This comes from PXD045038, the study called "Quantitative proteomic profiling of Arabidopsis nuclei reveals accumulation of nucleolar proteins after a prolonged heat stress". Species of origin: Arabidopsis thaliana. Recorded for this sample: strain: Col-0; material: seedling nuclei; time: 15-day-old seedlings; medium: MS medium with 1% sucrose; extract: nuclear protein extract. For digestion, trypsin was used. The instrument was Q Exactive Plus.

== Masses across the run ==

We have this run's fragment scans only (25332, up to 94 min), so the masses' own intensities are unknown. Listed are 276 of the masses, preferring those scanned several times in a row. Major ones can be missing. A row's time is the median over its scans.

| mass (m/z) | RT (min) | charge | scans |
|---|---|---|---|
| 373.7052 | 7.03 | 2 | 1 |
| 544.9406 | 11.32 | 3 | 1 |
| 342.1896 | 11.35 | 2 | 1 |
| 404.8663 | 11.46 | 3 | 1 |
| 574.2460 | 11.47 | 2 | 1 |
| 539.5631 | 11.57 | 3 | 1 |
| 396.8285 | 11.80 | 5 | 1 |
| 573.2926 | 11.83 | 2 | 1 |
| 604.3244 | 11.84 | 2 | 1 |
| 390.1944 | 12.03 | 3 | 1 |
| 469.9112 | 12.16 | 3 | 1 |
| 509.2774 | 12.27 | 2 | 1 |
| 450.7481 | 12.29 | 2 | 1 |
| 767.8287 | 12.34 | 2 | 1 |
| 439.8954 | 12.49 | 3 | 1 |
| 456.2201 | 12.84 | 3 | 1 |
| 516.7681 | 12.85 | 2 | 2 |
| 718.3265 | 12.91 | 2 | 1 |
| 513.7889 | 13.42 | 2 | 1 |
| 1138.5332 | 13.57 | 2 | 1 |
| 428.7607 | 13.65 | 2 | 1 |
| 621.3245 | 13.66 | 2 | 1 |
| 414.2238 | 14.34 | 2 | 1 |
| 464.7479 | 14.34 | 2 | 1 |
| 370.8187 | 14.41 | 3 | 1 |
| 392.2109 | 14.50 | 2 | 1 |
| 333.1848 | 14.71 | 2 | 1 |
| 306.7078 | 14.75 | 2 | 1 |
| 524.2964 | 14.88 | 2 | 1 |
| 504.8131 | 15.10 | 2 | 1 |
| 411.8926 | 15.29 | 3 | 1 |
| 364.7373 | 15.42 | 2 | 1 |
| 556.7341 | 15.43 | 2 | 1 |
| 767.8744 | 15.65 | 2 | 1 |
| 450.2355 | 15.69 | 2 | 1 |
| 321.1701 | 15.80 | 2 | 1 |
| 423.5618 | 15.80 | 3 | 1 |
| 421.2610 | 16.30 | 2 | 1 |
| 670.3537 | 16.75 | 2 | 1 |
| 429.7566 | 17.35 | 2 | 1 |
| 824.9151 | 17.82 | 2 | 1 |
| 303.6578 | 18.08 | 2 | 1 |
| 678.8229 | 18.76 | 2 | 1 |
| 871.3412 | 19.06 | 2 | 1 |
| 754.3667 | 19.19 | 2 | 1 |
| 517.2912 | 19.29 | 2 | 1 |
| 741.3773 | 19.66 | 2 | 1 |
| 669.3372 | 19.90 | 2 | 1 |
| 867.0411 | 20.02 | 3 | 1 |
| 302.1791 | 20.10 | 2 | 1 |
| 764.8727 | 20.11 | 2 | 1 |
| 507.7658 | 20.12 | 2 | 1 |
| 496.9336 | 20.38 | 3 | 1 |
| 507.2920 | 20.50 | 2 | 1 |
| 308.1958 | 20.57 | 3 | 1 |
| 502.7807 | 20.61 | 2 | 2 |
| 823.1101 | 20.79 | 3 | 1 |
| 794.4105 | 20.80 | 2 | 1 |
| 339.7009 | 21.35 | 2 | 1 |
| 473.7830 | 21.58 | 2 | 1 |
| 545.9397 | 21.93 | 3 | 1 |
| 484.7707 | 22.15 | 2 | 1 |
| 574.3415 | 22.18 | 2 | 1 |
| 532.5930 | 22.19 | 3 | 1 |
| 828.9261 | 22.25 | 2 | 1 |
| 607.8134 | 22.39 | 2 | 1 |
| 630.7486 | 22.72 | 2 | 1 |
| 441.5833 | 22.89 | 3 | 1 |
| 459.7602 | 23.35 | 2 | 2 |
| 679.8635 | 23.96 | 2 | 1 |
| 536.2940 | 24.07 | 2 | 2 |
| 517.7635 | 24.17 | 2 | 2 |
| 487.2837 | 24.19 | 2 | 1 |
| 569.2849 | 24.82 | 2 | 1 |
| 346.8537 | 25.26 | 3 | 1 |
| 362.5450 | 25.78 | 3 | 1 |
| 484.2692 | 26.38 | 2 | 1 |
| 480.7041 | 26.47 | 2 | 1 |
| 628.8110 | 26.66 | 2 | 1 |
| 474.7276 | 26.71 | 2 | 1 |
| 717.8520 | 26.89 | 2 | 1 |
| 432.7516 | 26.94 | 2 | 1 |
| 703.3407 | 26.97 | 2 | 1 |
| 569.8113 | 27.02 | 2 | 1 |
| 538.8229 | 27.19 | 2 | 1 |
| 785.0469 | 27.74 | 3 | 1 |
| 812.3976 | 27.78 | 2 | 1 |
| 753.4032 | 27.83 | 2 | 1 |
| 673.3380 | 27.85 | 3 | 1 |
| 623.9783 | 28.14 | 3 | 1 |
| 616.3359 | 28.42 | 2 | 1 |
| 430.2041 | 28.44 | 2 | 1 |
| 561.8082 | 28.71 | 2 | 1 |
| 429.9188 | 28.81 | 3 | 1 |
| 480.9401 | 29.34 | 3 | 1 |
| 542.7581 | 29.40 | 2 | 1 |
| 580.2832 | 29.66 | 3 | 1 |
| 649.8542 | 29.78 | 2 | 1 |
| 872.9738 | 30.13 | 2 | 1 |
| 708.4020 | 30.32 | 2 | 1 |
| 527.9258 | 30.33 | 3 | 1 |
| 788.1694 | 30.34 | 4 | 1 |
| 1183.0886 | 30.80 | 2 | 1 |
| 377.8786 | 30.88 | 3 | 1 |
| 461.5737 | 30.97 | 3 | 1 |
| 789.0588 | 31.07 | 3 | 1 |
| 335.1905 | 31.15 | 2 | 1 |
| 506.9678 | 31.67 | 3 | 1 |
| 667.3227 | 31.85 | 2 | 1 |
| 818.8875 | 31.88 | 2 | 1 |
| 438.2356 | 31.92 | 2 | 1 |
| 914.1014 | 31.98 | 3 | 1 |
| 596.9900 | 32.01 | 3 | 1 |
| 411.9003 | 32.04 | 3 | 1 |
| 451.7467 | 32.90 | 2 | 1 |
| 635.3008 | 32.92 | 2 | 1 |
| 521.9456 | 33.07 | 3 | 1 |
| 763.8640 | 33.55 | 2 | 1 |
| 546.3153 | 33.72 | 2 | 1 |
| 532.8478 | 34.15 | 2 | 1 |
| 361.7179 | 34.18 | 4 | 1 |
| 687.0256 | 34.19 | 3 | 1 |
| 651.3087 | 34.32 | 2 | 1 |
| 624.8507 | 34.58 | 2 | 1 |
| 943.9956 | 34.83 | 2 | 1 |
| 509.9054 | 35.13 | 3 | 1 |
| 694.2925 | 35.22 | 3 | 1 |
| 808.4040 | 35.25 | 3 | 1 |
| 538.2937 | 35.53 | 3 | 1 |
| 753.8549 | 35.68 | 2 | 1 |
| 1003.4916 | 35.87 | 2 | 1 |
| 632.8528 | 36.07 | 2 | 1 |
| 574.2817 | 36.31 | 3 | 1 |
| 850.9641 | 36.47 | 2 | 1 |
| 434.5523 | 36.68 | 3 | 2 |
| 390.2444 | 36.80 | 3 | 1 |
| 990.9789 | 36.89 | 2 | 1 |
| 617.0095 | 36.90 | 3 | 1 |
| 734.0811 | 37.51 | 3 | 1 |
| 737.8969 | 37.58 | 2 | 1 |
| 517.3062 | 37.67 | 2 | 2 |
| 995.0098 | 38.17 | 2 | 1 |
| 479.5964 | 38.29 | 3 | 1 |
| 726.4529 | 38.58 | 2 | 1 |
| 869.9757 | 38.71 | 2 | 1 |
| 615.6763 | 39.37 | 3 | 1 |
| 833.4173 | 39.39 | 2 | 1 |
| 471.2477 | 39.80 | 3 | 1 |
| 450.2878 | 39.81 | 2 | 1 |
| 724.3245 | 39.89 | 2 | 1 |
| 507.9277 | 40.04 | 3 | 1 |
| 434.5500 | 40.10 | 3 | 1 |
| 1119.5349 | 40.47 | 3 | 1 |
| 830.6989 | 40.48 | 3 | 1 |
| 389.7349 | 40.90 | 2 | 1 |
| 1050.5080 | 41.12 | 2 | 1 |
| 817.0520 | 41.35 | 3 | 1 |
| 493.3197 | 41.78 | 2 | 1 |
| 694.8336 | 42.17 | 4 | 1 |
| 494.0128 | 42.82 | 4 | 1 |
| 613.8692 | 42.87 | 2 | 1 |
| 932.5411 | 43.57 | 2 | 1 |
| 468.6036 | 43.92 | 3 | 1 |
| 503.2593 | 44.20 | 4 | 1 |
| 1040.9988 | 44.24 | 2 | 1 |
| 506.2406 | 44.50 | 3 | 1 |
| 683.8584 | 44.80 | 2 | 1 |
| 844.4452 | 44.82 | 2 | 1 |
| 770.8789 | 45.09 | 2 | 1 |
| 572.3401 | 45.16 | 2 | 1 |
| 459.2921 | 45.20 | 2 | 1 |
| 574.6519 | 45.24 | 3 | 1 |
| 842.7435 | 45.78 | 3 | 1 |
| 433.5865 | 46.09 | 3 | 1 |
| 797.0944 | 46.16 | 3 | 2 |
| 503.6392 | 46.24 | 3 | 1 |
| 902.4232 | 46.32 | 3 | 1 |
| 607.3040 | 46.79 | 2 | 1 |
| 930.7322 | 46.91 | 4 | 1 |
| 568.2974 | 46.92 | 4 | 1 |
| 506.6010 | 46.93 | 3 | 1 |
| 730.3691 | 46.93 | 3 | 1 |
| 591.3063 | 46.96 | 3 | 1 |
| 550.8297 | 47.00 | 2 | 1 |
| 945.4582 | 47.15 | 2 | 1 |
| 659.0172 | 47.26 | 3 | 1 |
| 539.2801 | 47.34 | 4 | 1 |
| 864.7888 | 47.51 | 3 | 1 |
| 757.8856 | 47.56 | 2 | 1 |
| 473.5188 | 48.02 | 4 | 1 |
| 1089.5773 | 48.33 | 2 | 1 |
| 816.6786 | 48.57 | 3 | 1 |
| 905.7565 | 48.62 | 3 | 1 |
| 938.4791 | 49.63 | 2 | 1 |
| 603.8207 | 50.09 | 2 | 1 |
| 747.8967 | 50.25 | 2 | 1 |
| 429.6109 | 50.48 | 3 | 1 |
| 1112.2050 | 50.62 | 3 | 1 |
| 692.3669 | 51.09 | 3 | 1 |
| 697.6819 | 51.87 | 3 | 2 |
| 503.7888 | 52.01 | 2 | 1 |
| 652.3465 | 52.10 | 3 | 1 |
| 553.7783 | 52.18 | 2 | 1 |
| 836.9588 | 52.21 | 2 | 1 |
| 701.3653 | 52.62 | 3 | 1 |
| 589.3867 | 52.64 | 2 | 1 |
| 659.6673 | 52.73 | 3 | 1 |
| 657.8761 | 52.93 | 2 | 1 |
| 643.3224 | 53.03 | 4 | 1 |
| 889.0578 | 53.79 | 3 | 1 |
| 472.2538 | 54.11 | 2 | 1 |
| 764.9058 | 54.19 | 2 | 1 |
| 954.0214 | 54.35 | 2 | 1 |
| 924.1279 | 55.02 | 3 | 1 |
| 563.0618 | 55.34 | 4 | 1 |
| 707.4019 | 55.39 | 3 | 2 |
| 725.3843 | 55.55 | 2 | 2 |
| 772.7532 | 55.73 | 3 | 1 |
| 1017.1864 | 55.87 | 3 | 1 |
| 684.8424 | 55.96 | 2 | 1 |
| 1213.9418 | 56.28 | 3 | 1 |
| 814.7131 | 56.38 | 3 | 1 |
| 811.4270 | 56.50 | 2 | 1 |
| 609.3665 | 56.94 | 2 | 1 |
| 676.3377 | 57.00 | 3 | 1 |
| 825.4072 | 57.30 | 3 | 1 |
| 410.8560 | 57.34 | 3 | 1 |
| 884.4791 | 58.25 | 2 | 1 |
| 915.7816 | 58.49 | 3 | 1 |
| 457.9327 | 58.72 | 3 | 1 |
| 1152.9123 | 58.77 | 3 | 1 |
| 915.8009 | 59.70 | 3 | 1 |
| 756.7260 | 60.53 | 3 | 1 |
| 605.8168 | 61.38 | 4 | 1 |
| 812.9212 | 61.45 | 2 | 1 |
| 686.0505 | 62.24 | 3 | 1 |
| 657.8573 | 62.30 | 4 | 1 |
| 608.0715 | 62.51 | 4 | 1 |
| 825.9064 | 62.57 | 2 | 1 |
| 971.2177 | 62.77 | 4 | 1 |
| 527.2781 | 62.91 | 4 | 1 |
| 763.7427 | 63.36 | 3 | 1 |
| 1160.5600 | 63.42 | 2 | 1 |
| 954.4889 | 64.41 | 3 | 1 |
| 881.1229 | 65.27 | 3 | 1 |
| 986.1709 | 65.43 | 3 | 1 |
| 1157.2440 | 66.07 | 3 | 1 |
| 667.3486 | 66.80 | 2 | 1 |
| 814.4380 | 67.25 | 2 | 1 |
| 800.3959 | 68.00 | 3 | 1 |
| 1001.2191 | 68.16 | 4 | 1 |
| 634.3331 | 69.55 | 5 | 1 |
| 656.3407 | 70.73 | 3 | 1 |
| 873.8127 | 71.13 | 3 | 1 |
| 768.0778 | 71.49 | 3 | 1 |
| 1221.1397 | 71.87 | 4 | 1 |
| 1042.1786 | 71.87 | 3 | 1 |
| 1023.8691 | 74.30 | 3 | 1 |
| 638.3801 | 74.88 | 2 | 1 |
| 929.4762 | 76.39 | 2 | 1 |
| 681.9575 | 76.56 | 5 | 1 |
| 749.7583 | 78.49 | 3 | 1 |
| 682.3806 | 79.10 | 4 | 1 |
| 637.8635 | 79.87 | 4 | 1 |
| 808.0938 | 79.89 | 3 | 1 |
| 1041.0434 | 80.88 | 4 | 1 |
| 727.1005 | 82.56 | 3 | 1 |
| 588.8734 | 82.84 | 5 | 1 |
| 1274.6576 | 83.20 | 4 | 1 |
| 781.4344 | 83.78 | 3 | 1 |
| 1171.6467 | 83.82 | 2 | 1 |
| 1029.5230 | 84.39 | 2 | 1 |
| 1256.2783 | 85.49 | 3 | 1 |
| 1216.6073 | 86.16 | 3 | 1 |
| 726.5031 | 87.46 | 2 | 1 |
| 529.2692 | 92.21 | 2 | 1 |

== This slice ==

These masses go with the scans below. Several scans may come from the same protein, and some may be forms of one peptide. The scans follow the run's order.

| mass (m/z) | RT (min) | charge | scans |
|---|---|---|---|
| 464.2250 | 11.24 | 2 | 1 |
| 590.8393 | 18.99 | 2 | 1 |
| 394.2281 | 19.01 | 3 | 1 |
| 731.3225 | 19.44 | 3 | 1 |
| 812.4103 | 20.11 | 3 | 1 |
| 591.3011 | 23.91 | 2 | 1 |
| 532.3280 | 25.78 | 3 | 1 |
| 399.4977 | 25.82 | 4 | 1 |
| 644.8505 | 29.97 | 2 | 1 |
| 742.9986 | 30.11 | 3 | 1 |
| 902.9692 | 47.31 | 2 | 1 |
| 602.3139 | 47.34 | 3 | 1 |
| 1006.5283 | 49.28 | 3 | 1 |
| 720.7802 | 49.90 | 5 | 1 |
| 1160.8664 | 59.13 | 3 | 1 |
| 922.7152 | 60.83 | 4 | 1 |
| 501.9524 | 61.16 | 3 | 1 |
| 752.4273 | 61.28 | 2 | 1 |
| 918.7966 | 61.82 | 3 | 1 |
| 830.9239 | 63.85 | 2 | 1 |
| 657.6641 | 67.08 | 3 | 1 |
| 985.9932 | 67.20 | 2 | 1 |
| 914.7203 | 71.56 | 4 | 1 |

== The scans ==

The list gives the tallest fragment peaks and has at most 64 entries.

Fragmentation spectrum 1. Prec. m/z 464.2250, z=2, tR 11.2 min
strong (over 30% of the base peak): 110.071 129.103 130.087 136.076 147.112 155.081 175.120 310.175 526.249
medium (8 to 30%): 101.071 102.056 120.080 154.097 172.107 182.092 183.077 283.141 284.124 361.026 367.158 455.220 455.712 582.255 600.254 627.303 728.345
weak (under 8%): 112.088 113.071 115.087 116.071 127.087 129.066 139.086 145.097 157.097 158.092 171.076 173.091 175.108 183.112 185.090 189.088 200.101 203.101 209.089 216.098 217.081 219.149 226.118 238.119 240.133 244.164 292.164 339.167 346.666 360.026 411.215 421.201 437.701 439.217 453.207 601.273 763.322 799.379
What it could be:
* QATTSEYK	high
Marked peaks: 147.11 -> y1 | 310.18 -> y2 | 439.22 -> y3 | 526.25 -> y4 | 728.35 -> y6 | 799.38 -> y7 | 200.10 -> b2 | 129.10 -> y1-H2O | 130.09 -> y1-NH3 | 292.16 -> y2-H2O | 182.09 -> b2-H2O | 183.08 -> b2-NH3 | 283.14 -> b3-H2O | 284.12 -> b3-NH3 | 600.25 -> b6-H2O | 763.32 -> b7-H2O | 101.07 -> a1 | 172.11 -> a2 | 455.22 -> prec-H2O²⁺ | 455.71 -> prec-NH3²⁺ | 145.10 -> internal AT-CO | 155.08 -> internal AT-H2O | 171.08 -> internal TS-H2O | 173.09 -> internal AT | 175.11 -> internal TT-CO | 185.09 -> internal TT-H2O | 189.09 -> internal TS | 203.10 -> internal TT | 217.08 -> internal SE | 102.06 -> E immonium | 136.08 -> Y immonium

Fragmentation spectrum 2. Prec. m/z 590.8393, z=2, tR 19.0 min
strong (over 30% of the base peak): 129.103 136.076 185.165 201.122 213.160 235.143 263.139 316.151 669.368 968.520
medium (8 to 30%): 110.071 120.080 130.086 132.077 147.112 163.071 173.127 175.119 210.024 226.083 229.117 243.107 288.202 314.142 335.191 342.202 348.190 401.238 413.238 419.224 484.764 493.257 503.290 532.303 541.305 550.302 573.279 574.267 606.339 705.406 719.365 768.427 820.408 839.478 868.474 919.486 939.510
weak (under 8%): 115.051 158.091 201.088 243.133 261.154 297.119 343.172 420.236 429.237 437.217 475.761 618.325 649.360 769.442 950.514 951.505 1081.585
What it could be:
* VLEAVHIASNK	high
Marked peaks: 147.11 -> y1 | 261.15 -> y2 | 348.19 -> y3 | 419.22 -> y4 | 532.30 -> y5 | 669.37 -> y6 | 335.19 -> y6²⁺ | 768.43 -> y7 | 839.48 -> y8 | 420.24 -> y8²⁺ | 968.52 -> y9 | 484.76 -> y9²⁺ | 1081.59 -> y10 | 541.31 -> y10²⁺ | 213.16 -> b2 | 342.20 -> b3 | 413.24 -> b4 | 649.36 -> b6 | 129.10 -> y1-H2O | 130.09 -> y1-NH3 | 950.51 -> y9-H2O | 951.51 -> y9-NH3 | 475.76 -> y9-H2O²⁺ | 185.17 -> a2 | 437.22 -> internal EAVH | 110.07 -> H immonium
Probably co-isolated: VYVTTDGSAIR (2+, m/z 591.31): 175.12 -> y1 | 263.14 -> b2 | 288.20 -> y2 | 503.29 -> y5 | 618.33 -> y6 | 719.37 -> y7 | 919.49 -> y9

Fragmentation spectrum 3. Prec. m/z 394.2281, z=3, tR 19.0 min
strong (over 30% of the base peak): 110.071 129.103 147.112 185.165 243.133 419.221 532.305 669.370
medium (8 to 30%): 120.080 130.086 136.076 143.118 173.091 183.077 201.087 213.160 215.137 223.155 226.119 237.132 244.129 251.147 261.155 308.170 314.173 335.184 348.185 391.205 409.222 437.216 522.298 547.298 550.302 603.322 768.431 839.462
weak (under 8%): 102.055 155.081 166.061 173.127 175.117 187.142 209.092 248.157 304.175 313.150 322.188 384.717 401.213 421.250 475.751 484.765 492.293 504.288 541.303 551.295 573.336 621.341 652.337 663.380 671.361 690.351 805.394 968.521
The same neutral mass as scan 2, at another charge and at about the same time. The peaks in common include that scan's y5, y6, y6²⁺, y7, y8, y9, y9²⁺ and y10²⁺.
What it could be:
* VLEAVHIASNK	high
Marked peaks: 147.11 -> y1 | 261.16 -> y2 | 348.19 -> y3 | 419.22 -> y4 | 532.31 -> y5 | 669.37 -> y6 | 335.18 -> y6²⁺ | 768.43 -> y7 | 384.72 -> y7²⁺ | 839.46 -> y8 | 968.52 -> y9 | 484.77 -> y9²⁺ | 541.30 -> y10²⁺ | 213.16 -> b2 | 129.10 -> y1-H2O | 130.09 -> y1-NH3 | 244.13 -> y2-NH3 | 401.21 -> y4-H2O | 652.34 -> y6-NH3 | 475.75 -> y9-H2O²⁺ | 185.17 -> a2 | 173.09 -> internal EA-CO | 183.08 -> internal EA-H2O | 201.09 -> internal EA | 215.14 -> internal LE-CO | 223.16 -> internal HI-CO | 237.13 -> internal VH | 243.13 -> internal LE | 251.15 -> internal HI | 308.17 -> internal AVH | 322.19 -> internal HIA | 421.25 -> internal AVHI | 437.22 -> internal EAVH | 102.06 -> E immonium | 110.07 -> H immonium

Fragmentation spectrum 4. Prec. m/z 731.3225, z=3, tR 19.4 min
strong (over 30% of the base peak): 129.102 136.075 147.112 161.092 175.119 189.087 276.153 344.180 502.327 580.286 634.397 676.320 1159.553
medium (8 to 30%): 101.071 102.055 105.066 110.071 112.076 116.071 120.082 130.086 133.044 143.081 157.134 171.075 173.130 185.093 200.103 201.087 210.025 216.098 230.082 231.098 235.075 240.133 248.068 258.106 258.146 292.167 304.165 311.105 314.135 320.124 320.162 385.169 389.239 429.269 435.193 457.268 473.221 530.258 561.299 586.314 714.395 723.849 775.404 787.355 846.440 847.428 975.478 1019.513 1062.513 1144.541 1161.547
What it could be:
* STSC(+57.02)YM(+15.99)SSLPSEAVDEKER	high
Marked peaks: 175.12 -> y1 | 304.17 -> y2 | 561.30 -> y4 | 676.32 -> y5 | 775.40 -> y6 | 846.44 -> y7 | 975.48 -> y8 | 1062.51 -> y9 | 1159.55 -> y10 | 580.29 -> y10²⁺ | 723.85 -> y13²⁺ | 189.09 -> b2 | 171.08 -> b2-H2O | 258.11 -> b3-H2O | 161.09 -> a2 | 314.14 -> internal PSE | 435.19 -> internal M(+15.99)SSL | 102.06 -> E immonium | 133.04 -> C(cam) immonium | 136.08 -> Y immonium

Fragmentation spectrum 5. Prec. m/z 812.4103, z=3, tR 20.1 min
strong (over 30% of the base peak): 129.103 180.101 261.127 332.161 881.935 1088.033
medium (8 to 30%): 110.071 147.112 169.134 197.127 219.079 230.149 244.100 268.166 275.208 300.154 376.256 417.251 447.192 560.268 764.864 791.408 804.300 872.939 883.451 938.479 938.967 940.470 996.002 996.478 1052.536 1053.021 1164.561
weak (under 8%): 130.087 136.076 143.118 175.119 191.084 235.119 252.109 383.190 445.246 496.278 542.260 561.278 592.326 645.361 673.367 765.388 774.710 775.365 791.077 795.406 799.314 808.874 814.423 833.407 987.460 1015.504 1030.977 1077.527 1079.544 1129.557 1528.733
What it could be:
* IM(+15.99)ALDLPHGGHLSHGYQTDTKK	high
Marked peaks: 147.11 -> y1 | 275.21 -> y2 | 376.26 -> y3 | 592.33 -> y5 | 883.45 -> y7 | 940.47 -> y8 | 1077.53 -> y9 | 1164.56 -> y10 | 1528.73 -> y14 | 764.86 -> y14²⁺ | 833.41 -> y15²⁺ | 881.94 -> y16²⁺ | 938.48 -> y17²⁺ | 996.00 -> y18²⁺ | 1052.54 -> y19²⁺ | 1088.03 -> y20²⁺ | 774.71 -> y21³⁺ | 261.13 -> b2 | 332.16 -> b3 | 445.25 -> b4 | 560.27 -> b5 | 673.37 -> b6 | 129.10 -> y1-H2O | 130.09 -> y1-NH3 | 872.94 -> y16-H2O²⁺ | 987.46 -> y18-NH3²⁺ | 1079.54 -> y20-NH3²⁺ | 197.13 -> b2-CH4SO | 268.17 -> b3-CH4SO | 496.28 -> b5-CH4SO | 542.26 -> b5-H2O | 417.25 -> a4 | 645.36 -> a6 | 791.08 -> prec-CH4SO³⁺ | 191.08 -> internal M(+15.99)A-CO | 219.08 -> internal M(+15.99)A | 230.15 -> internal TK | 235.12 -> internal PH | 252.11 -> internal HGG | 300.15 -> internal ALD | 447.19 -> internal M(+15.99)ALD | 110.07 -> H immonium | 136.08 -> Y immonium | 791.41 -> prec-CH4SO³⁺+i

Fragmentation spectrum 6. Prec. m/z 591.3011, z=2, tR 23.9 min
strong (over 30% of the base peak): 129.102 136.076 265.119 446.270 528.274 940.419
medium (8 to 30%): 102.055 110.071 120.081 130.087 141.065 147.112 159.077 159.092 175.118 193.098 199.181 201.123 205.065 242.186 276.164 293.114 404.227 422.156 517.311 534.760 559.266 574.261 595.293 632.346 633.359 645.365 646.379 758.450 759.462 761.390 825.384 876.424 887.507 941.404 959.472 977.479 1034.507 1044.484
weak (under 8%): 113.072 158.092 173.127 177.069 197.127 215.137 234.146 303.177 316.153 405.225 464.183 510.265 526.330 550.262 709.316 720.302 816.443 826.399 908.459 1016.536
What it could be:
* LKDTEWFSR	high
Marked peaks: 175.12 -> y1 | 595.29 -> y4 | 825.38 -> y6 | 940.42 -> y7 | 534.76 -> y8²⁺ | 242.19 -> b2 | 158.09 -> y1-NH3 | 102.06 -> E immonium | 120.08 -> F immonium | 159.09 -> W immonium
Probably co-isolated: M(+15.99)GTDEWGLTR (2+, m/z 591.27): 205.07 -> b2 | 276.16 -> y2 | 446.27 -> y4 | 632.35 -> y5 | 761.39 -> y6 | 876.42 -> y7

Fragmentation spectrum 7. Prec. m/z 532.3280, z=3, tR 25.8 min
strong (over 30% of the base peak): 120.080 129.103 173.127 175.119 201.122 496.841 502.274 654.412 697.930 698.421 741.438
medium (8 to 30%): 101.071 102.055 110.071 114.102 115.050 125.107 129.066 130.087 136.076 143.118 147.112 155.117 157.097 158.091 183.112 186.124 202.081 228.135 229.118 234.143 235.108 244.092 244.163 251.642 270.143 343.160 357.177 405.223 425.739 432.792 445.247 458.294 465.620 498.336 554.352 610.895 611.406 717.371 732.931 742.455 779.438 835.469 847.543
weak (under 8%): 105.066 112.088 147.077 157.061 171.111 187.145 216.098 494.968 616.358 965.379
What it could be:
* LSSSIDKPIRPLIR	high
Marked peaks: 175.12 -> y1 | 498.34 -> y4 | 432.79 -> y7²⁺ | 496.84 -> y8²⁺ | 554.35 -> y9²⁺ | 610.90 -> y10²⁺ | 654.41 -> y11²⁺ | 697.93 -> y12²⁺ | 465.62 -> y12³⁺ | 741.44 -> y13²⁺ | 201.12 -> b2 | 158.09 -> y1-NH3 | 847.54 -> y7-NH3 | 732.93 -> y13-NH3²⁺ | 183.11 -> b2-H2O | 270.14 -> b3-H2O | 357.18 -> b4-H2O | 173.13 -> a2 | 229.12 -> internal ID | 112.09 -> R-NH3 immonium

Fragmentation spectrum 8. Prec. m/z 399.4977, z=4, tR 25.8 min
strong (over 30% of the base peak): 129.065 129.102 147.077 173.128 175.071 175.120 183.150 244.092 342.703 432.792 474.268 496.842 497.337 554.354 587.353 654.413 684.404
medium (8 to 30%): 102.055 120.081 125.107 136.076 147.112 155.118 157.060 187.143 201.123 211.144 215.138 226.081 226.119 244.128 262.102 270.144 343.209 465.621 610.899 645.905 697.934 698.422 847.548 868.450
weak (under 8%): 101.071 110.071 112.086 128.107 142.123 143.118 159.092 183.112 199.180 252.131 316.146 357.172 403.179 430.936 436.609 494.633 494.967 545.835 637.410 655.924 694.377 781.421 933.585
Same neutral mass as scan 7, at another charge and at about the same time. Recurring here: scan 7's y1, y7²⁺, y8²⁺, y9²⁺, y10²⁺, y11²⁺, y12²⁺ and y12³⁺.
What it could be:
* LSSSIDKPIRPLIR	high
Marked peaks: 175.12 -> y1 | 432.79 -> y7²⁺ | 496.84 -> y8²⁺ | 554.35 -> y9²⁺ | 610.90 -> y10²⁺ | 654.41 -> y11²⁺ | 436.61 -> y11³⁺ | 697.93 -> y12²⁺ | 465.62 -> y12³⁺ | 494.63 -> y13³⁺ | 201.12 -> b2 | 637.41 -> y5-NH3 | 847.55 -> y7-NH3 | 545.84 -> y9-NH3²⁺ | 645.91 -> y11-NH3²⁺ | 183.11 -> b2-H2O | 270.14 -> b3-H2O | 357.17 -> b4-H2O | 173.13 -> a2 | 147.08 -> internal SS-CO | 157.06 -> internal SS-H2O | 175.07 -> internal SS | 183.15 -> internal PI-CO | 211.14 -> internal PI | 244.09 -> internal SSS-H2O | 244.13 -> internal DK | 262.10 -> internal SSS | 112.09 -> R-NH3 immonium | 494.97 -> y13³⁺+i

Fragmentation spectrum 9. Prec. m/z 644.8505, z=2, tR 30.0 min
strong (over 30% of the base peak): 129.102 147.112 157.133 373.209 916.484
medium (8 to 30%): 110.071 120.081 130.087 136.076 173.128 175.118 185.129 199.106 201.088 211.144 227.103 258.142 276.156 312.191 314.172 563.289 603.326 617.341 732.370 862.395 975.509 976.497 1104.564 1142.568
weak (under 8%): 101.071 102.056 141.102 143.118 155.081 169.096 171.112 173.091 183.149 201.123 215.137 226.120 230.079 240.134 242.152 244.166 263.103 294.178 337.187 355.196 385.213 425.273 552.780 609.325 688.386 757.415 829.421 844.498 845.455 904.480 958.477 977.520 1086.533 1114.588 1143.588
What it could be:
* ALEAFRLDPEK	high
Marked peaks: 147.11 -> y1 | 276.16 -> y2 | 373.21 -> y3 | 757.42 -> y6 | 904.48 -> y7 | 975.51 -> y8 | 1104.56 -> y9 | 552.78 -> y9²⁺ | 609.33 -> y10²⁺ | 185.13 -> b2 | 314.17 -> b3 | 385.21 -> b4 | 688.39 -> b6 | 916.48 -> b8 | 1142.57 -> b10 | 129.10 -> y1-H2O | 130.09 -> y1-NH3 | 258.14 -> y2-H2O | 355.20 -> y3-H2O | 563.29 -> b10-NH3²⁺ | 157.13 -> a2 | 1114.59 -> a10 | 173.09 -> internal EA-CO | 199.11 -> internal PE-CO | 201.09 -> internal EA | 227.10 -> internal PE | 102.06 -> E immonium | 120.08 -> F immonium

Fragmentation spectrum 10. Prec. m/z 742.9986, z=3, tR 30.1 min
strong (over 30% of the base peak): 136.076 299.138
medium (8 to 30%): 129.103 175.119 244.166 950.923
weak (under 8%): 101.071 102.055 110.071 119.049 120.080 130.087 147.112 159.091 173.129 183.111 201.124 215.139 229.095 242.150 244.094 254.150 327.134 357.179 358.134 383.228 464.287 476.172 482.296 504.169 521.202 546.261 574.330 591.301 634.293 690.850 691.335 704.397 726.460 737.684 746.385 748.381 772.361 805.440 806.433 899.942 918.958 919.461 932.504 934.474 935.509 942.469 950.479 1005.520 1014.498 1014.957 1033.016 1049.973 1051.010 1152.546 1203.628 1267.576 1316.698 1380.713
What it could be:
* YYGGNEYIDM(+15.99)AETLC(+57.02)QKR	high
Marked peaks: 175.12 -> y1 | 591.30 -> y4 | 704.40 -> y5 | 805.44 -> y6 | 934.47 -> y7 | 1005.52 -> y8 | 1152.55 -> y9 | 1267.58 -> y10 | 634.29 -> y10²⁺ | 772.36 -> y12²⁺ | 950.92 -> y16²⁺ | 327.13 -> b2 | 299.14 -> a2 | 215.14 -> internal TL | 244.09 -> internal NE | 358.13 -> internal GGNE | 101.07 -> Q immonium | 102.06 -> E immonium | 136.08 -> Y immonium

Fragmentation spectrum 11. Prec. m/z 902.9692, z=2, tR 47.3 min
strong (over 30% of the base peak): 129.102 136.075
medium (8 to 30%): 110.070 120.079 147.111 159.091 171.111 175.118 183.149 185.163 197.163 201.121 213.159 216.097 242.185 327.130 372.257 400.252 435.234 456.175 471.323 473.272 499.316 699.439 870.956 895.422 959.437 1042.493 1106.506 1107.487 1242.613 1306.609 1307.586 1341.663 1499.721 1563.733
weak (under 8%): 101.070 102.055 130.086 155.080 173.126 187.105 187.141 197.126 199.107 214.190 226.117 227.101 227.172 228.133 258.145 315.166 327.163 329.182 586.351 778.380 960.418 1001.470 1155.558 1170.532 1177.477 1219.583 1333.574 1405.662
What it could be:
* KISAVSIFFETM(+15.99)PYR	high
Marked peaks: 175.12 -> y1 | 435.23 -> y3 | 959.44 -> y7 | 1106.51 -> y8 | 1219.58 -> y9 | 1306.61 -> y10 | 1405.66 -> y11 | 1563.73 -> y13 | 242.19 -> b2 | 400.25 -> b4 | 499.32 -> b5 | 586.35 -> b6 | 699.44 -> b7 | 895.42 -> y7-CH4SO | 1042.49 -> y8-CH4SO | 1242.61 -> y10-CH4SO | 214.19 -> a2 | 372.26 -> a4 | 258.15 -> internal SAV | 102.06 -> E immonium | 120.08 -> F immonium | 136.08 -> Y immonium

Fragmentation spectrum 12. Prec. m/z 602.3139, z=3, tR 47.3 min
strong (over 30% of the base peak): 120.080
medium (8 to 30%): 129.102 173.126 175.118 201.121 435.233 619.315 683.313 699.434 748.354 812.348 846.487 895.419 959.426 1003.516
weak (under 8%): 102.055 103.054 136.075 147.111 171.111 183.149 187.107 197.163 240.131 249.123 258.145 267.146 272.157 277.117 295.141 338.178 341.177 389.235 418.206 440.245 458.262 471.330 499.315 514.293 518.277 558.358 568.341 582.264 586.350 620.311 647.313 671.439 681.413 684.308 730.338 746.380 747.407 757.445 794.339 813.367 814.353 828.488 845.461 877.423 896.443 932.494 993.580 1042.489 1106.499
The same neutral mass as scan 11, in a different charge state and at about the same time. The peaks in common include scan 11's b5, b6, b7, y1, y3, y7 and y8.
What it could be:
* KISAVSIFFETM(+15.99)PYR	high
Marked peaks: 175.12 -> y1 | 338.18 -> y2 | 435.23 -> y3 | 582.26 -> y4 | 683.31 -> y5 | 812.35 -> y6 | 959.43 -> y7 | 1106.50 -> y8 | 499.32 -> b5 | 586.35 -> b6 | 699.43 -> b7 | 846.49 -> b8 | 993.58 -> b9 | 418.21 -> y3-NH3 | 619.32 -> y5-CH4SO | 748.35 -> y6-CH4SO | 794.34 -> y6-H2O | 895.42 -> y7-CH4SO | 1042.49 -> y8-CH4SO | 730.34 -> y12-NH3²⁺ | 568.34 -> b6-H2O | 681.41 -> b7-H2O | 828.49 -> b8-H2O | 558.36 -> a6 | 671.44 -> a7 | 171.11 -> internal AV | 173.13 -> internal IS-CO | 187.11 -> internal VS | 201.12 -> internal IS | 240.13 -> internal SAV-H2O | 249.12 -> internal FE-CO | 258.15 -> internal SAV | 267.15 -> internal FF-CO | 272.16 -> internal ISA | 277.12 -> internal FE | 295.14 -> internal FF | 102.06 -> E immonium | 120.08 -> F immonium | 136.08 -> Y immonium

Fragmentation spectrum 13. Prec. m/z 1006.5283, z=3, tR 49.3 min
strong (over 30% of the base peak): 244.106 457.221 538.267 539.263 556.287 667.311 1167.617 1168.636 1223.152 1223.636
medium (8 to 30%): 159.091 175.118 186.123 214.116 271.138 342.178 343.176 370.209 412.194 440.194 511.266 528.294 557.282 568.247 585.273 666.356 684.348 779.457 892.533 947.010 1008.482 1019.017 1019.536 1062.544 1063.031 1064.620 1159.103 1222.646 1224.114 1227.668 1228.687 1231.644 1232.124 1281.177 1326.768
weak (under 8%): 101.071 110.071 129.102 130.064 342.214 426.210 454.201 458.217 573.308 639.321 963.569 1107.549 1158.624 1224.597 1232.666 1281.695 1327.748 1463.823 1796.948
What it could be:
* WGVNVQPLSGSPANFHVYTALLKPHER	high
Marked peaks: 175.12 -> y1 | 538.27 -> y4 | 666.36 -> y5 | 779.46 -> y6 | 892.53 -> y7 | 963.57 -> y8 | 1064.62 -> y9 | 1227.67 -> y10 | 1326.77 -> y11 | 1463.82 -> y12 | 947.01 -> y16²⁺ | 1019.02 -> y18²⁺ | 1062.54 -> y19²⁺ | 1167.62 -> y21²⁺ | 1231.64 -> y22²⁺ | 1281.18 -> y23²⁺ | 244.11 -> b2 | 343.18 -> b3 | 457.22 -> b4 | 556.29 -> b5 | 684.35 -> b6 | 1222.65 -> b12 | 1158.62 -> y21-H2O²⁺ | 1159.10 -> y21-NH3²⁺ | 1223.15 -> y22-NH3²⁺ | 440.19 -> b4-NH3 | 539.26 -> b5-NH3 | 667.31 -> b6-NH3 | 1107.55 -> b11-H2O | 1232.12 -> b23-NH3²⁺ | 528.29 -> a5 | 186.12 -> internal VN-CO | 214.12 -> internal VN | 271.14 -> internal GVN | 342.18 -> internal NVQ | 370.21 -> internal GVNV | 101.07 -> Q immonium | 110.07 -> H immonium | 159.09 -> W immonium

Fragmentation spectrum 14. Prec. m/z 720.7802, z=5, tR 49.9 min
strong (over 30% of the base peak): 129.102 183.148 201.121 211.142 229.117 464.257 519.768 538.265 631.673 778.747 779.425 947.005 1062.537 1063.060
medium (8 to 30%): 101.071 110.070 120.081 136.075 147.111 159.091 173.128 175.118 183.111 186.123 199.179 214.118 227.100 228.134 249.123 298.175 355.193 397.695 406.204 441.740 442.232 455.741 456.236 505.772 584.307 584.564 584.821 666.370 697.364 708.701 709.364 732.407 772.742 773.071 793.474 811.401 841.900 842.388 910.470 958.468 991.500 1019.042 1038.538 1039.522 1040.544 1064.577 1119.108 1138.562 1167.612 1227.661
Compared with scan 13, this peptide measures about 582.30 Da heavier. Shared peaks include scan 13's y1, y4, y5, y10, y16²⁺, y19²⁺ and y21²⁺. Moved by the same mass: that scan's b4 to 1039.52 (b9 here).
What it could be:
* LDPEKWGVNVQPLSGSPANFHVYTALLKPHER	fairly high
Marked peaks: 175.12 -> y1 | 538.27 -> y4 | 666.37 -> y5 | 1227.66 -> y10 | 732.41 -> y12²⁺ | 947.01 -> y16²⁺ | 631.67 -> y16³⁺ | 1019.04 -> y18²⁺ | 1062.54 -> y19²⁺ | 708.70 -> y19³⁺ | 1119.11 -> y20²⁺ | 1167.61 -> y21²⁺ | 778.75 -> y21³⁺ | 229.12 -> b2 | 1039.52 -> b9 | 201.12 -> a2 | 298.18 -> a3 | 697.36 -> internal PEKWGV | 101.07 -> Q immonium | 110.07 -> H immonium | 120.08 -> F immonium | 136.08 -> Y immonium | 159.09 -> W immonium

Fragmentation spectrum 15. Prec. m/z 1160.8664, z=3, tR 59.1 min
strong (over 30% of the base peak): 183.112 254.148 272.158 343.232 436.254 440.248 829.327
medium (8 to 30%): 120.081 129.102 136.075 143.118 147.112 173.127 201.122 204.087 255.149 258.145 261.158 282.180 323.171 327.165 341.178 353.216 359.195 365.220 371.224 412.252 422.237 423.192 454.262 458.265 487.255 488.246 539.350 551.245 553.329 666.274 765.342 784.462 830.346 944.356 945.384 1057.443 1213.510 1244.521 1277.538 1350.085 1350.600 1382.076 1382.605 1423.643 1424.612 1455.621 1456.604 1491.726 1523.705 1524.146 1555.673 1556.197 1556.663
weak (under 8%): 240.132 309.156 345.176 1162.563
What it could be:
* ISAVSIFFETM(+15.99)PYRLDESTGYIDYDQM(+15.99)EK	high
Marked peaks: 147.11 -> y1 | 423.19 -> y3 | 551.25 -> y4 | 666.27 -> y5 | 829.33 -> y6 | 944.36 -> y7 | 1057.44 -> y8 | 1277.54 -> y10 | 1382.08 -> y22²⁺ | 1455.62 -> y23²⁺ | 1555.67 -> y25²⁺ | 201.12 -> b2 | 272.16 -> b3 | 371.22 -> b4 | 458.27 -> b5 | 129.10 -> y1-H2O | 258.15 -> y2-H2O | 1350.09 -> y22-CH4SO²⁺ | 183.11 -> b2-H2O | 254.15 -> b3-H2O | 353.22 -> b4-H2O | 440.25 -> b5-H2O | 553.33 -> b6-H2O | 173.13 -> a2 | 343.23 -> a4 | 261.16 -> internal IF | 345.18 -> internal SAVS | 120.08 -> F immonium | 136.08 -> Y immonium

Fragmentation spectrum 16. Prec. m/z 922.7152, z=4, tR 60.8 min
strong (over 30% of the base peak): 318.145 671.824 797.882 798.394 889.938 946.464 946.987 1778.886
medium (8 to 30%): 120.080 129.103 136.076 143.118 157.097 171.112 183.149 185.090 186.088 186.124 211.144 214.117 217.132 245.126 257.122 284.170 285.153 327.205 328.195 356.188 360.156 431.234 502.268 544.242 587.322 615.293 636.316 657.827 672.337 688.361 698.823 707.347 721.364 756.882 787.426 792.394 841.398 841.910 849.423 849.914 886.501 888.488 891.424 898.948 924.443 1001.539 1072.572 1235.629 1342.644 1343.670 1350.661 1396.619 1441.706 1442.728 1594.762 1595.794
What it could be:
* AVM(+15.99)LADM(+15.99)AHISGLVAANVIPSPFDYADVVTTTTHK	high
Marked peaks: 284.17 -> y2 | 587.32 -> y5 | 688.36 -> y6 | 787.43 -> y7 | 886.50 -> y8 | 1001.54 -> y9 | 1072.57 -> y10 | 1235.63 -> y11 | 1350.66 -> y12 | 1594.76 -> y14 | 797.88 -> y14²⁺ | 841.40 -> y15²⁺ | 1778.89 -> y16 | 889.94 -> y16²⁺ | 946.46 -> y17²⁺ | 171.11 -> b2 | 318.15 -> b3 | 431.23 -> b4 | 502.27 -> b5 | 615.29 -> b12²⁺ | 1342.64 -> b13 | 671.82 -> b13²⁺ | 1441.71 -> b14 | 721.36 -> b14²⁺ | 756.88 -> b15²⁺ | 792.39 -> b16²⁺ | 849.42 -> b17²⁺ | 898.95 -> b18²⁺ | 129.10 -> y1-H2O | 285.15 -> y5-H2O²⁺ | 946.99 -> b19-NH3²⁺ | 143.12 -> a2 | 157.10 -> internal PS-CO | 183.15 -> internal IP-CO | 185.09 -> internal PS | 186.09 -> internal AN | 186.12 -> internal NV-CO | 211.14 -> internal IP | 214.12 -> internal NV | 217.13 -> internal PF-CO | 245.13 -> internal PF | 257.12 -> internal AAN | 360.16 -> internal PFD | 544.24 -> internal PSPFD | 120.08 -> F immonium | 136.08 -> Y immonium

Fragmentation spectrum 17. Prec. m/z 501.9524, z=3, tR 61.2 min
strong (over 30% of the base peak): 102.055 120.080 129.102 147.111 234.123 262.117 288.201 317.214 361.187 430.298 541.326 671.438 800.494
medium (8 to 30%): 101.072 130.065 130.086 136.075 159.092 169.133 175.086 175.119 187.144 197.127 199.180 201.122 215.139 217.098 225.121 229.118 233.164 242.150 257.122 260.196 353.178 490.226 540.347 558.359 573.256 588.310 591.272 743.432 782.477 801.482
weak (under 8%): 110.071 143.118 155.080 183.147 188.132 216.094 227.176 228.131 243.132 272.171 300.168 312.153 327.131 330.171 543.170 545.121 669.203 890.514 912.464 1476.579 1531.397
What it could be:
* NFVETIELQIGLK	high
Marked peaks: 147.11 -> y1 | 260.20 -> y2 | 317.21 -> y3 | 430.30 -> y4 | 558.36 -> y5 | 671.44 -> y6 | 800.49 -> y7 | 262.12 -> b2 | 361.19 -> b3 | 490.23 -> b4 | 591.27 -> b5 | 129.10 -> y1-H2O | 130.09 -> y1-NH3 | 541.33 -> y5-NH3 | 782.48 -> y7-H2O | 573.26 -> b5-H2O | 234.12 -> a2 | 187.14 -> internal TI-CO | 197.13 -> internal TI-H2O | 201.12 -> internal VE-CO | 215.14 -> internal TI | 225.12 -> internal IE-H2O | 229.12 -> internal VE | 242.15 -> internal LQ | 243.13 -> internal IE | 101.07 -> Q immonium | 102.06 -> E immonium | 120.08 -> F immonium

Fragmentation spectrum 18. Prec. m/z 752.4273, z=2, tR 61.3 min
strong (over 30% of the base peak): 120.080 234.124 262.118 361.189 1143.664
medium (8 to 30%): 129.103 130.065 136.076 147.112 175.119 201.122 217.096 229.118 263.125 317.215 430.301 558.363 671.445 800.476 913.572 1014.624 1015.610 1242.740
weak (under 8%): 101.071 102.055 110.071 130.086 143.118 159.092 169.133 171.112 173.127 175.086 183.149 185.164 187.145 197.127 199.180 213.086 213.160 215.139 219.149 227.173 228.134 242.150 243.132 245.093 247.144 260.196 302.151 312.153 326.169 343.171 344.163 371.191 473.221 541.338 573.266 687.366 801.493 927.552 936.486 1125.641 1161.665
Same neutral mass as scan 17, in a different charge state and at about the same time. The peaks in common include scan 17's b3, y1, y2, y3, y4, y5, y6 and y7.
What it could be:
* NFVETIELQIGLK	high
Marked peaks: 147.11 -> y1 | 260.20 -> y2 | 317.22 -> y3 | 430.30 -> y4 | 558.36 -> y5 | 671.45 -> y6 | 800.48 -> y7 | 913.57 -> y8 | 1014.62 -> y9 | 1143.66 -> y10 | 1242.74 -> y11 | 262.12 -> b2 | 361.19 -> b3 | 129.10 -> y1-H2O | 130.09 -> y1-NH3 | 541.34 -> y5-NH3 | 1125.64 -> y10-H2O | 245.09 -> b2-NH3 | 343.17 -> b3-H2O | 344.16 -> b3-NH3 | 573.27 -> b5-H2O | 234.12 -> a2 | 143.12 -> internal IG-CO | 171.11 -> internal IG | 187.15 -> internal TI-CO | 197.13 -> internal TI-H2O | 201.12 -> internal VE-CO | 215.14 -> internal TI | 219.15 -> internal FV-CO | 229.12 -> internal VE | 242.15 -> internal LQ | 243.13 -> internal IE | 247.14 -> internal FV | 371.19 -> internal ELQ | 473.22 -> internal ETIE | 101.07 -> Q immonium | 102.06 -> E immonium | 120.08 -> F immonium

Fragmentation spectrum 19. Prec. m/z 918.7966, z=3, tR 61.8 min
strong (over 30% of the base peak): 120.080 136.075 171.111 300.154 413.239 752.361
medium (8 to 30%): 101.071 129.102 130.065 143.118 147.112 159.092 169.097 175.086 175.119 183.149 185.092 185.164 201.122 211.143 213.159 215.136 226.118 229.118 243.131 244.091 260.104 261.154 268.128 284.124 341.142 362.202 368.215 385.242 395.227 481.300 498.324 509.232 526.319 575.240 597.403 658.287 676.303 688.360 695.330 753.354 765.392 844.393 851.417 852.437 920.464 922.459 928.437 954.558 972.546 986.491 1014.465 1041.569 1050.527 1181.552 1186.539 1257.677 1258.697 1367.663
What it could be:
* GLELIPSENFTSVSVMQAVGSVM(+15.99)TNK	high
Marked peaks: 147.11 -> y1 | 261.15 -> y2 | 362.20 -> y3 | 509.23 -> y4 | 695.33 -> y6 | 752.36 -> y7 | 851.42 -> y8 | 922.46 -> y9 | 1050.53 -> y10 | 1181.55 -> y11 | 1367.66 -> y13 | 171.11 -> b2 | 300.15 -> b3 | 413.24 -> b4 | 526.32 -> b5 | 129.10 -> y1-H2O | 688.36 -> y7-CH4SO | 1014.47 -> y19-NH3²⁺ | 395.23 -> b4-H2O | 143.12 -> a2 | 385.24 -> a4 | 498.32 -> a5 | 183.15 -> internal IP-CO | 185.09 -> internal PS | 211.14 -> internal IP | 215.14 -> internal LE-CO | 243.13 -> internal LE | 244.09 -> internal EN | 260.10 -> internal MQ | 575.24 -> internal PSENF | 101.07 -> Q immonium | 120.08 -> F immonium

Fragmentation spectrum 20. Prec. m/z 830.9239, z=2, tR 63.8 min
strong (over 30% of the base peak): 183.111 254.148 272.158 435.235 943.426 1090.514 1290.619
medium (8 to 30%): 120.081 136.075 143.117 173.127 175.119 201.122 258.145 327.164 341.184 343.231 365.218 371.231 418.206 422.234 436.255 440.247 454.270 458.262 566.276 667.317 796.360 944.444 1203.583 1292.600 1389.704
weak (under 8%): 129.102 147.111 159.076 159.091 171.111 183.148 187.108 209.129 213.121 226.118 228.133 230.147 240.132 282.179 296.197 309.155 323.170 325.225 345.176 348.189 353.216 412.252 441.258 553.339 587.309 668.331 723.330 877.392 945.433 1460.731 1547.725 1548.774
Against scan 15, the neutral mass is about 1819.74 Da lighter. Recurring here: that scan's b2, b3, b4 and b5.
What it could be:
* ISAVSIFFETMPYR	high
Marked peaks: 175.12 -> y1 | 435.24 -> y3 | 566.28 -> y4 | 667.32 -> y5 | 796.36 -> y6 | 943.43 -> y7 | 1090.51 -> y8 | 1203.58 -> y9 | 1290.62 -> y10 | 1389.70 -> y11 | 1460.73 -> y12 | 1547.73 -> y13 | 201.12 -> b2 | 272.16 -> b3 | 371.23 -> b4 | 458.26 -> b5 | 418.21 -> y3-NH3 | 183.11 -> b2-H2O | 254.15 -> b3-H2O | 353.22 -> b4-H2O | 440.25 -> b5-H2O | 553.34 -> b6-H2O | 173.13 -> a2 | 343.23 -> a4 | 143.12 -> internal AV-CO | 159.08 -> internal SA | 171.11 -> internal AV | 187.11 -> internal VS | 240.13 -> internal SAV-H2O | 258.15 -> internal SAV | 345.18 -> internal SAVS | 348.19 -> internal SIF | 120.08 -> F immonium | 136.08 -> Y immonium

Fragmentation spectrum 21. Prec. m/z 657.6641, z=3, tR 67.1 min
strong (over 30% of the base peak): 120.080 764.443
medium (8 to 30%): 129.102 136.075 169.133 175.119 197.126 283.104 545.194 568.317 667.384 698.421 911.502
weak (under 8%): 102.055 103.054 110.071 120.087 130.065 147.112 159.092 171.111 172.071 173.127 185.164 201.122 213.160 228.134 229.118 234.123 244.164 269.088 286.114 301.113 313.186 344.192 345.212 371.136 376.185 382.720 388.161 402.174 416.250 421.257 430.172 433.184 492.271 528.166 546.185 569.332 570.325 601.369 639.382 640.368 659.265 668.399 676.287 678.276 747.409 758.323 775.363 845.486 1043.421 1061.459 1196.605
What it could be:
* EGNFDLVGNNFPVFFVR	high
Marked peaks: 175.12 -> y1 | 421.26 -> y3 | 568.32 -> y4 | 667.38 -> y5 | 764.44 -> y6 | 382.72 -> y6²⁺ | 911.50 -> y7 | 1196.61 -> y10 | 301.11 -> b3 | 676.29 -> b6 | 775.36 -> b7 | 747.41 -> y6-NH3 | 283.10 -> b3-H2O | 430.17 -> b4-H2O | 545.19 -> b5-H2O | 546.19 -> b5-NH3 | 659.27 -> b6-NH3 | 758.32 -> b7-NH3 | 1043.42 -> b10-NH3 | 102.06 -> a1 | 169.13 -> internal PV-CO | 172.07 -> internal GN | 185.16 -> internal LV-CO | 197.13 -> internal PV | 201.12 -> internal DL-CO | 213.16 -> internal LV | 229.12 -> internal DL | 344.19 -> internal FPV | 376.19 -> internal FDL | 120.08 -> F immonium

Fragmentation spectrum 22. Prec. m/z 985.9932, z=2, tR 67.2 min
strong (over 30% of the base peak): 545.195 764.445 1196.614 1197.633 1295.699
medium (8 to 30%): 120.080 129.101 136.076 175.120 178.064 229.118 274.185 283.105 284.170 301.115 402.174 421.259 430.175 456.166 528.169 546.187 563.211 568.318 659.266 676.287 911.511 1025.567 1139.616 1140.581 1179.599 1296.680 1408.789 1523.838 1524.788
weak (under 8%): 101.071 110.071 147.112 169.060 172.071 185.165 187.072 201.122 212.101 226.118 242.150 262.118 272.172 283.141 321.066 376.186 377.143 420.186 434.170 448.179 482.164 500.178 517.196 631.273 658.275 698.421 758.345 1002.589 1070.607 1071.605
Same neutral mass as scan 21, in a different charge state and at about the same time. Recurring here: scan 21's b3, b6, y1, y3, y4, y6, y7 and y10.
What it could be:
* EGNFDLVGNNFPVFFVR	high
Marked peaks: 175.12 -> y1 | 274.19 -> y2 | 421.26 -> y3 | 568.32 -> y4 | 764.45 -> y6 | 911.51 -> y7 | 1025.57 -> y8 | 1139.62 -> y9 | 1196.61 -> y10 | 1295.70 -> y11 | 1408.79 -> y12 | 187.07 -> b2 | 301.12 -> b3 | 448.18 -> b4 | 563.21 -> b5 | 676.29 -> b6 | 1179.60 -> y10-NH3 | 169.06 -> b2-H2O | 283.11 -> b3-H2O | 430.18 -> b4-H2O | 545.20 -> b5-H2O | 546.19 -> b5-NH3 | 658.28 -> b6-H2O | 659.27 -> b6-NH3 | 758.35 -> b7-NH3 | 420.19 -> a4 | 172.07 -> internal GN | 201.12 -> internal DL-CO | 229.12 -> internal DL | 262.12 -> internal NF | 376.19 -> internal FDL | 377.14 -> internal NFD | 434.17 -> internal GNFD | 120.08 -> F immonium

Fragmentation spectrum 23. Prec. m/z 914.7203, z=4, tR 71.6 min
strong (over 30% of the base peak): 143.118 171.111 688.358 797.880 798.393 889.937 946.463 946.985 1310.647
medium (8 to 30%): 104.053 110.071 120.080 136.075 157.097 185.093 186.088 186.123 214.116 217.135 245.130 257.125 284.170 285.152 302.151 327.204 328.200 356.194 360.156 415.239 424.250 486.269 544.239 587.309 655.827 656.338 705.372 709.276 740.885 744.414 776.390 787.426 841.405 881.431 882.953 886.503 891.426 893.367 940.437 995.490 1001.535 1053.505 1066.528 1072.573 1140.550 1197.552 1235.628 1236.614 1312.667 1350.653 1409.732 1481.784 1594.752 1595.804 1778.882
Compared with scan 16, this peptide measures about 31.98 Da lighter. Recurring here: scan 16's y11, y12, y14, y14²⁺, y15²⁺, y16, y16²⁺ and y17²⁺. Moved by the same mass, divided by the ion's charge: scan 16's b13 to 1310.65, b13²⁺ to 655.83, b14 to 1409.73, b14²⁺ to 705.37, b15²⁺ to 740.89.
What it could be:
* AVMLADMAHISGLVAANVIPSPFDYADVVTTTTHK	high
Marked peaks: 284.17 -> y2 | 587.31 -> y5 | 688.36 -> y6 | 787.43 -> y7 | 886.50 -> y8 | 1001.54 -> y9 | 1072.57 -> y10 | 1235.63 -> y11 | 1350.65 -> y12 | 1594.75 -> y14 | 797.88 -> y14²⁺ | 841.41 -> y15²⁺ | 1778.88 -> y16 | 889.94 -> y16²⁺ | 946.46 -> y17²⁺ | 171.11 -> b2 | 302.15 -> b3 | 415.24 -> b4 | 486.27 -> b5 | 940.44 -> b9 | 1053.51 -> b10 | 1140.55 -> b11 | 1197.55 -> b12 | 1310.65 -> b13 | 655.83 -> b13²⁺ | 1409.73 -> b14 | 705.37 -> b14²⁺ | 740.89 -> b15²⁺ | 776.39 -> b16²⁺ | 882.95 -> b18²⁺ | 285.15 -> y5-H2O²⁺ | 881.43 -> y16-NH3²⁺ | 143.12 -> a2 | 157.10 -> internal PS-CO | 185.09 -> internal PS | 186.09 -> internal AN | 186.12 -> internal NV-CO | 214.12 -> internal NV | 217.14 -> internal ML-CO | 245.13 -> internal ML | 257.13 -> internal AAN | 360.16 -> internal PFD | 424.25 -> internal NVIP | 544.24 -> internal PSPFD | 709.28 -> internal PFDYAD | 104.05 -> M immonium | 110.07 -> H immonium | 120.08 -> F immonium | 136.08 -> Y immonium

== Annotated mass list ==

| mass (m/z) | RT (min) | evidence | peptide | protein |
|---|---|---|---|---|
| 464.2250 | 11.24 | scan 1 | QATTSEYK | SHM1 |
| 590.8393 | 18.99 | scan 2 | VLEAVHIASNK | SHM1 |
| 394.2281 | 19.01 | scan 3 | VLEAVHIASNK | SHM1 |
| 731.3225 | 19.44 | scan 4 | STSC(+57.02)YM(+15.99)SSLPSEAVDEKER | SHM1 |
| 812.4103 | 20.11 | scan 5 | IM(+15.99)ALDLPHGGHLSHGYQTDTKK | SHM1 (or a close relative) |
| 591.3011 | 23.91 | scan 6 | LKDTEWFSR | At4g34150 (Q945K9) |
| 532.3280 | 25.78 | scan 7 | LSSSIDKPIRPLIR | SHM1 |
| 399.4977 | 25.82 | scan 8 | LSSSIDKPIRPLIR | SHM1 |
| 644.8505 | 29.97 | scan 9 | ALEAFRLDPEK | SHM1 |
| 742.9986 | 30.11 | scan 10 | YYGGNEYIDM(+15.99)AETLC(+57.02)QKR | SHM1 (or a close relative) |
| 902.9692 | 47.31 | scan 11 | KISAVSIFFETM(+15.99)PYR | SHM1 (or a close relative) |
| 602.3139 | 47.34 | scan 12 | KISAVSIFFETM(+15.99)PYR | SHM1 (or a close relative) |
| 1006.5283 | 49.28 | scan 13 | WGVNVQPLSGSPANFHVYTALLKPHER | SHM1 |
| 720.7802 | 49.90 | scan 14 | LDPEKWGVNVQPLSGSPANFHVYTALLKPHER | SHM1 |
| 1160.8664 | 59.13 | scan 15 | ISAVSIFFETM(+15.99)PYRLDESTGYIDYDQM(+15.99)EK | SHM1 |
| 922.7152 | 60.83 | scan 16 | AVM(+15.99)LADM(+15.99)AHISGLVAANVIPSPFDYADVVTTTTHK | SHM1 |
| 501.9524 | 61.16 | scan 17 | NFVETIELQIGLK | RPL10AA |
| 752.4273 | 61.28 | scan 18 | NFVETIELQIGLK | RPL10AA |
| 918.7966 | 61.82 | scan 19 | GLELIPSENFTSVSVMQAVGSVM(+15.99)TNK | SHM1 |
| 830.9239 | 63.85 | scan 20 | ISAVSIFFETMPYR | SHM1 (or a close relative) |
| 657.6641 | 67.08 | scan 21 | EGNFDLVGNNFPVFFVR | CAT1 |
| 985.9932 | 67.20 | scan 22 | EGNFDLVGNNFPVFFVR | CAT1 |
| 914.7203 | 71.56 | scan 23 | AVMLADMAHISGLVAANVIPSPFDYADVVTTTTHK | SHM1 |

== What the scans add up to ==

- Scans 1, 2, 3, 4, 5, 7, 8, 9, 10, 11, 12, 13, 14, 15, 16, 19, 20 and 23: 14 peptides of Serine hydroxymethyltransferase 1, mitochondrial (SHM1, Q9SZJ5). These scans cover residues 10-42, 76-101, 111-217, 252-286, 346-353 and 404-414 of its 517 residues. 4 of the peptides could also come from a close relative.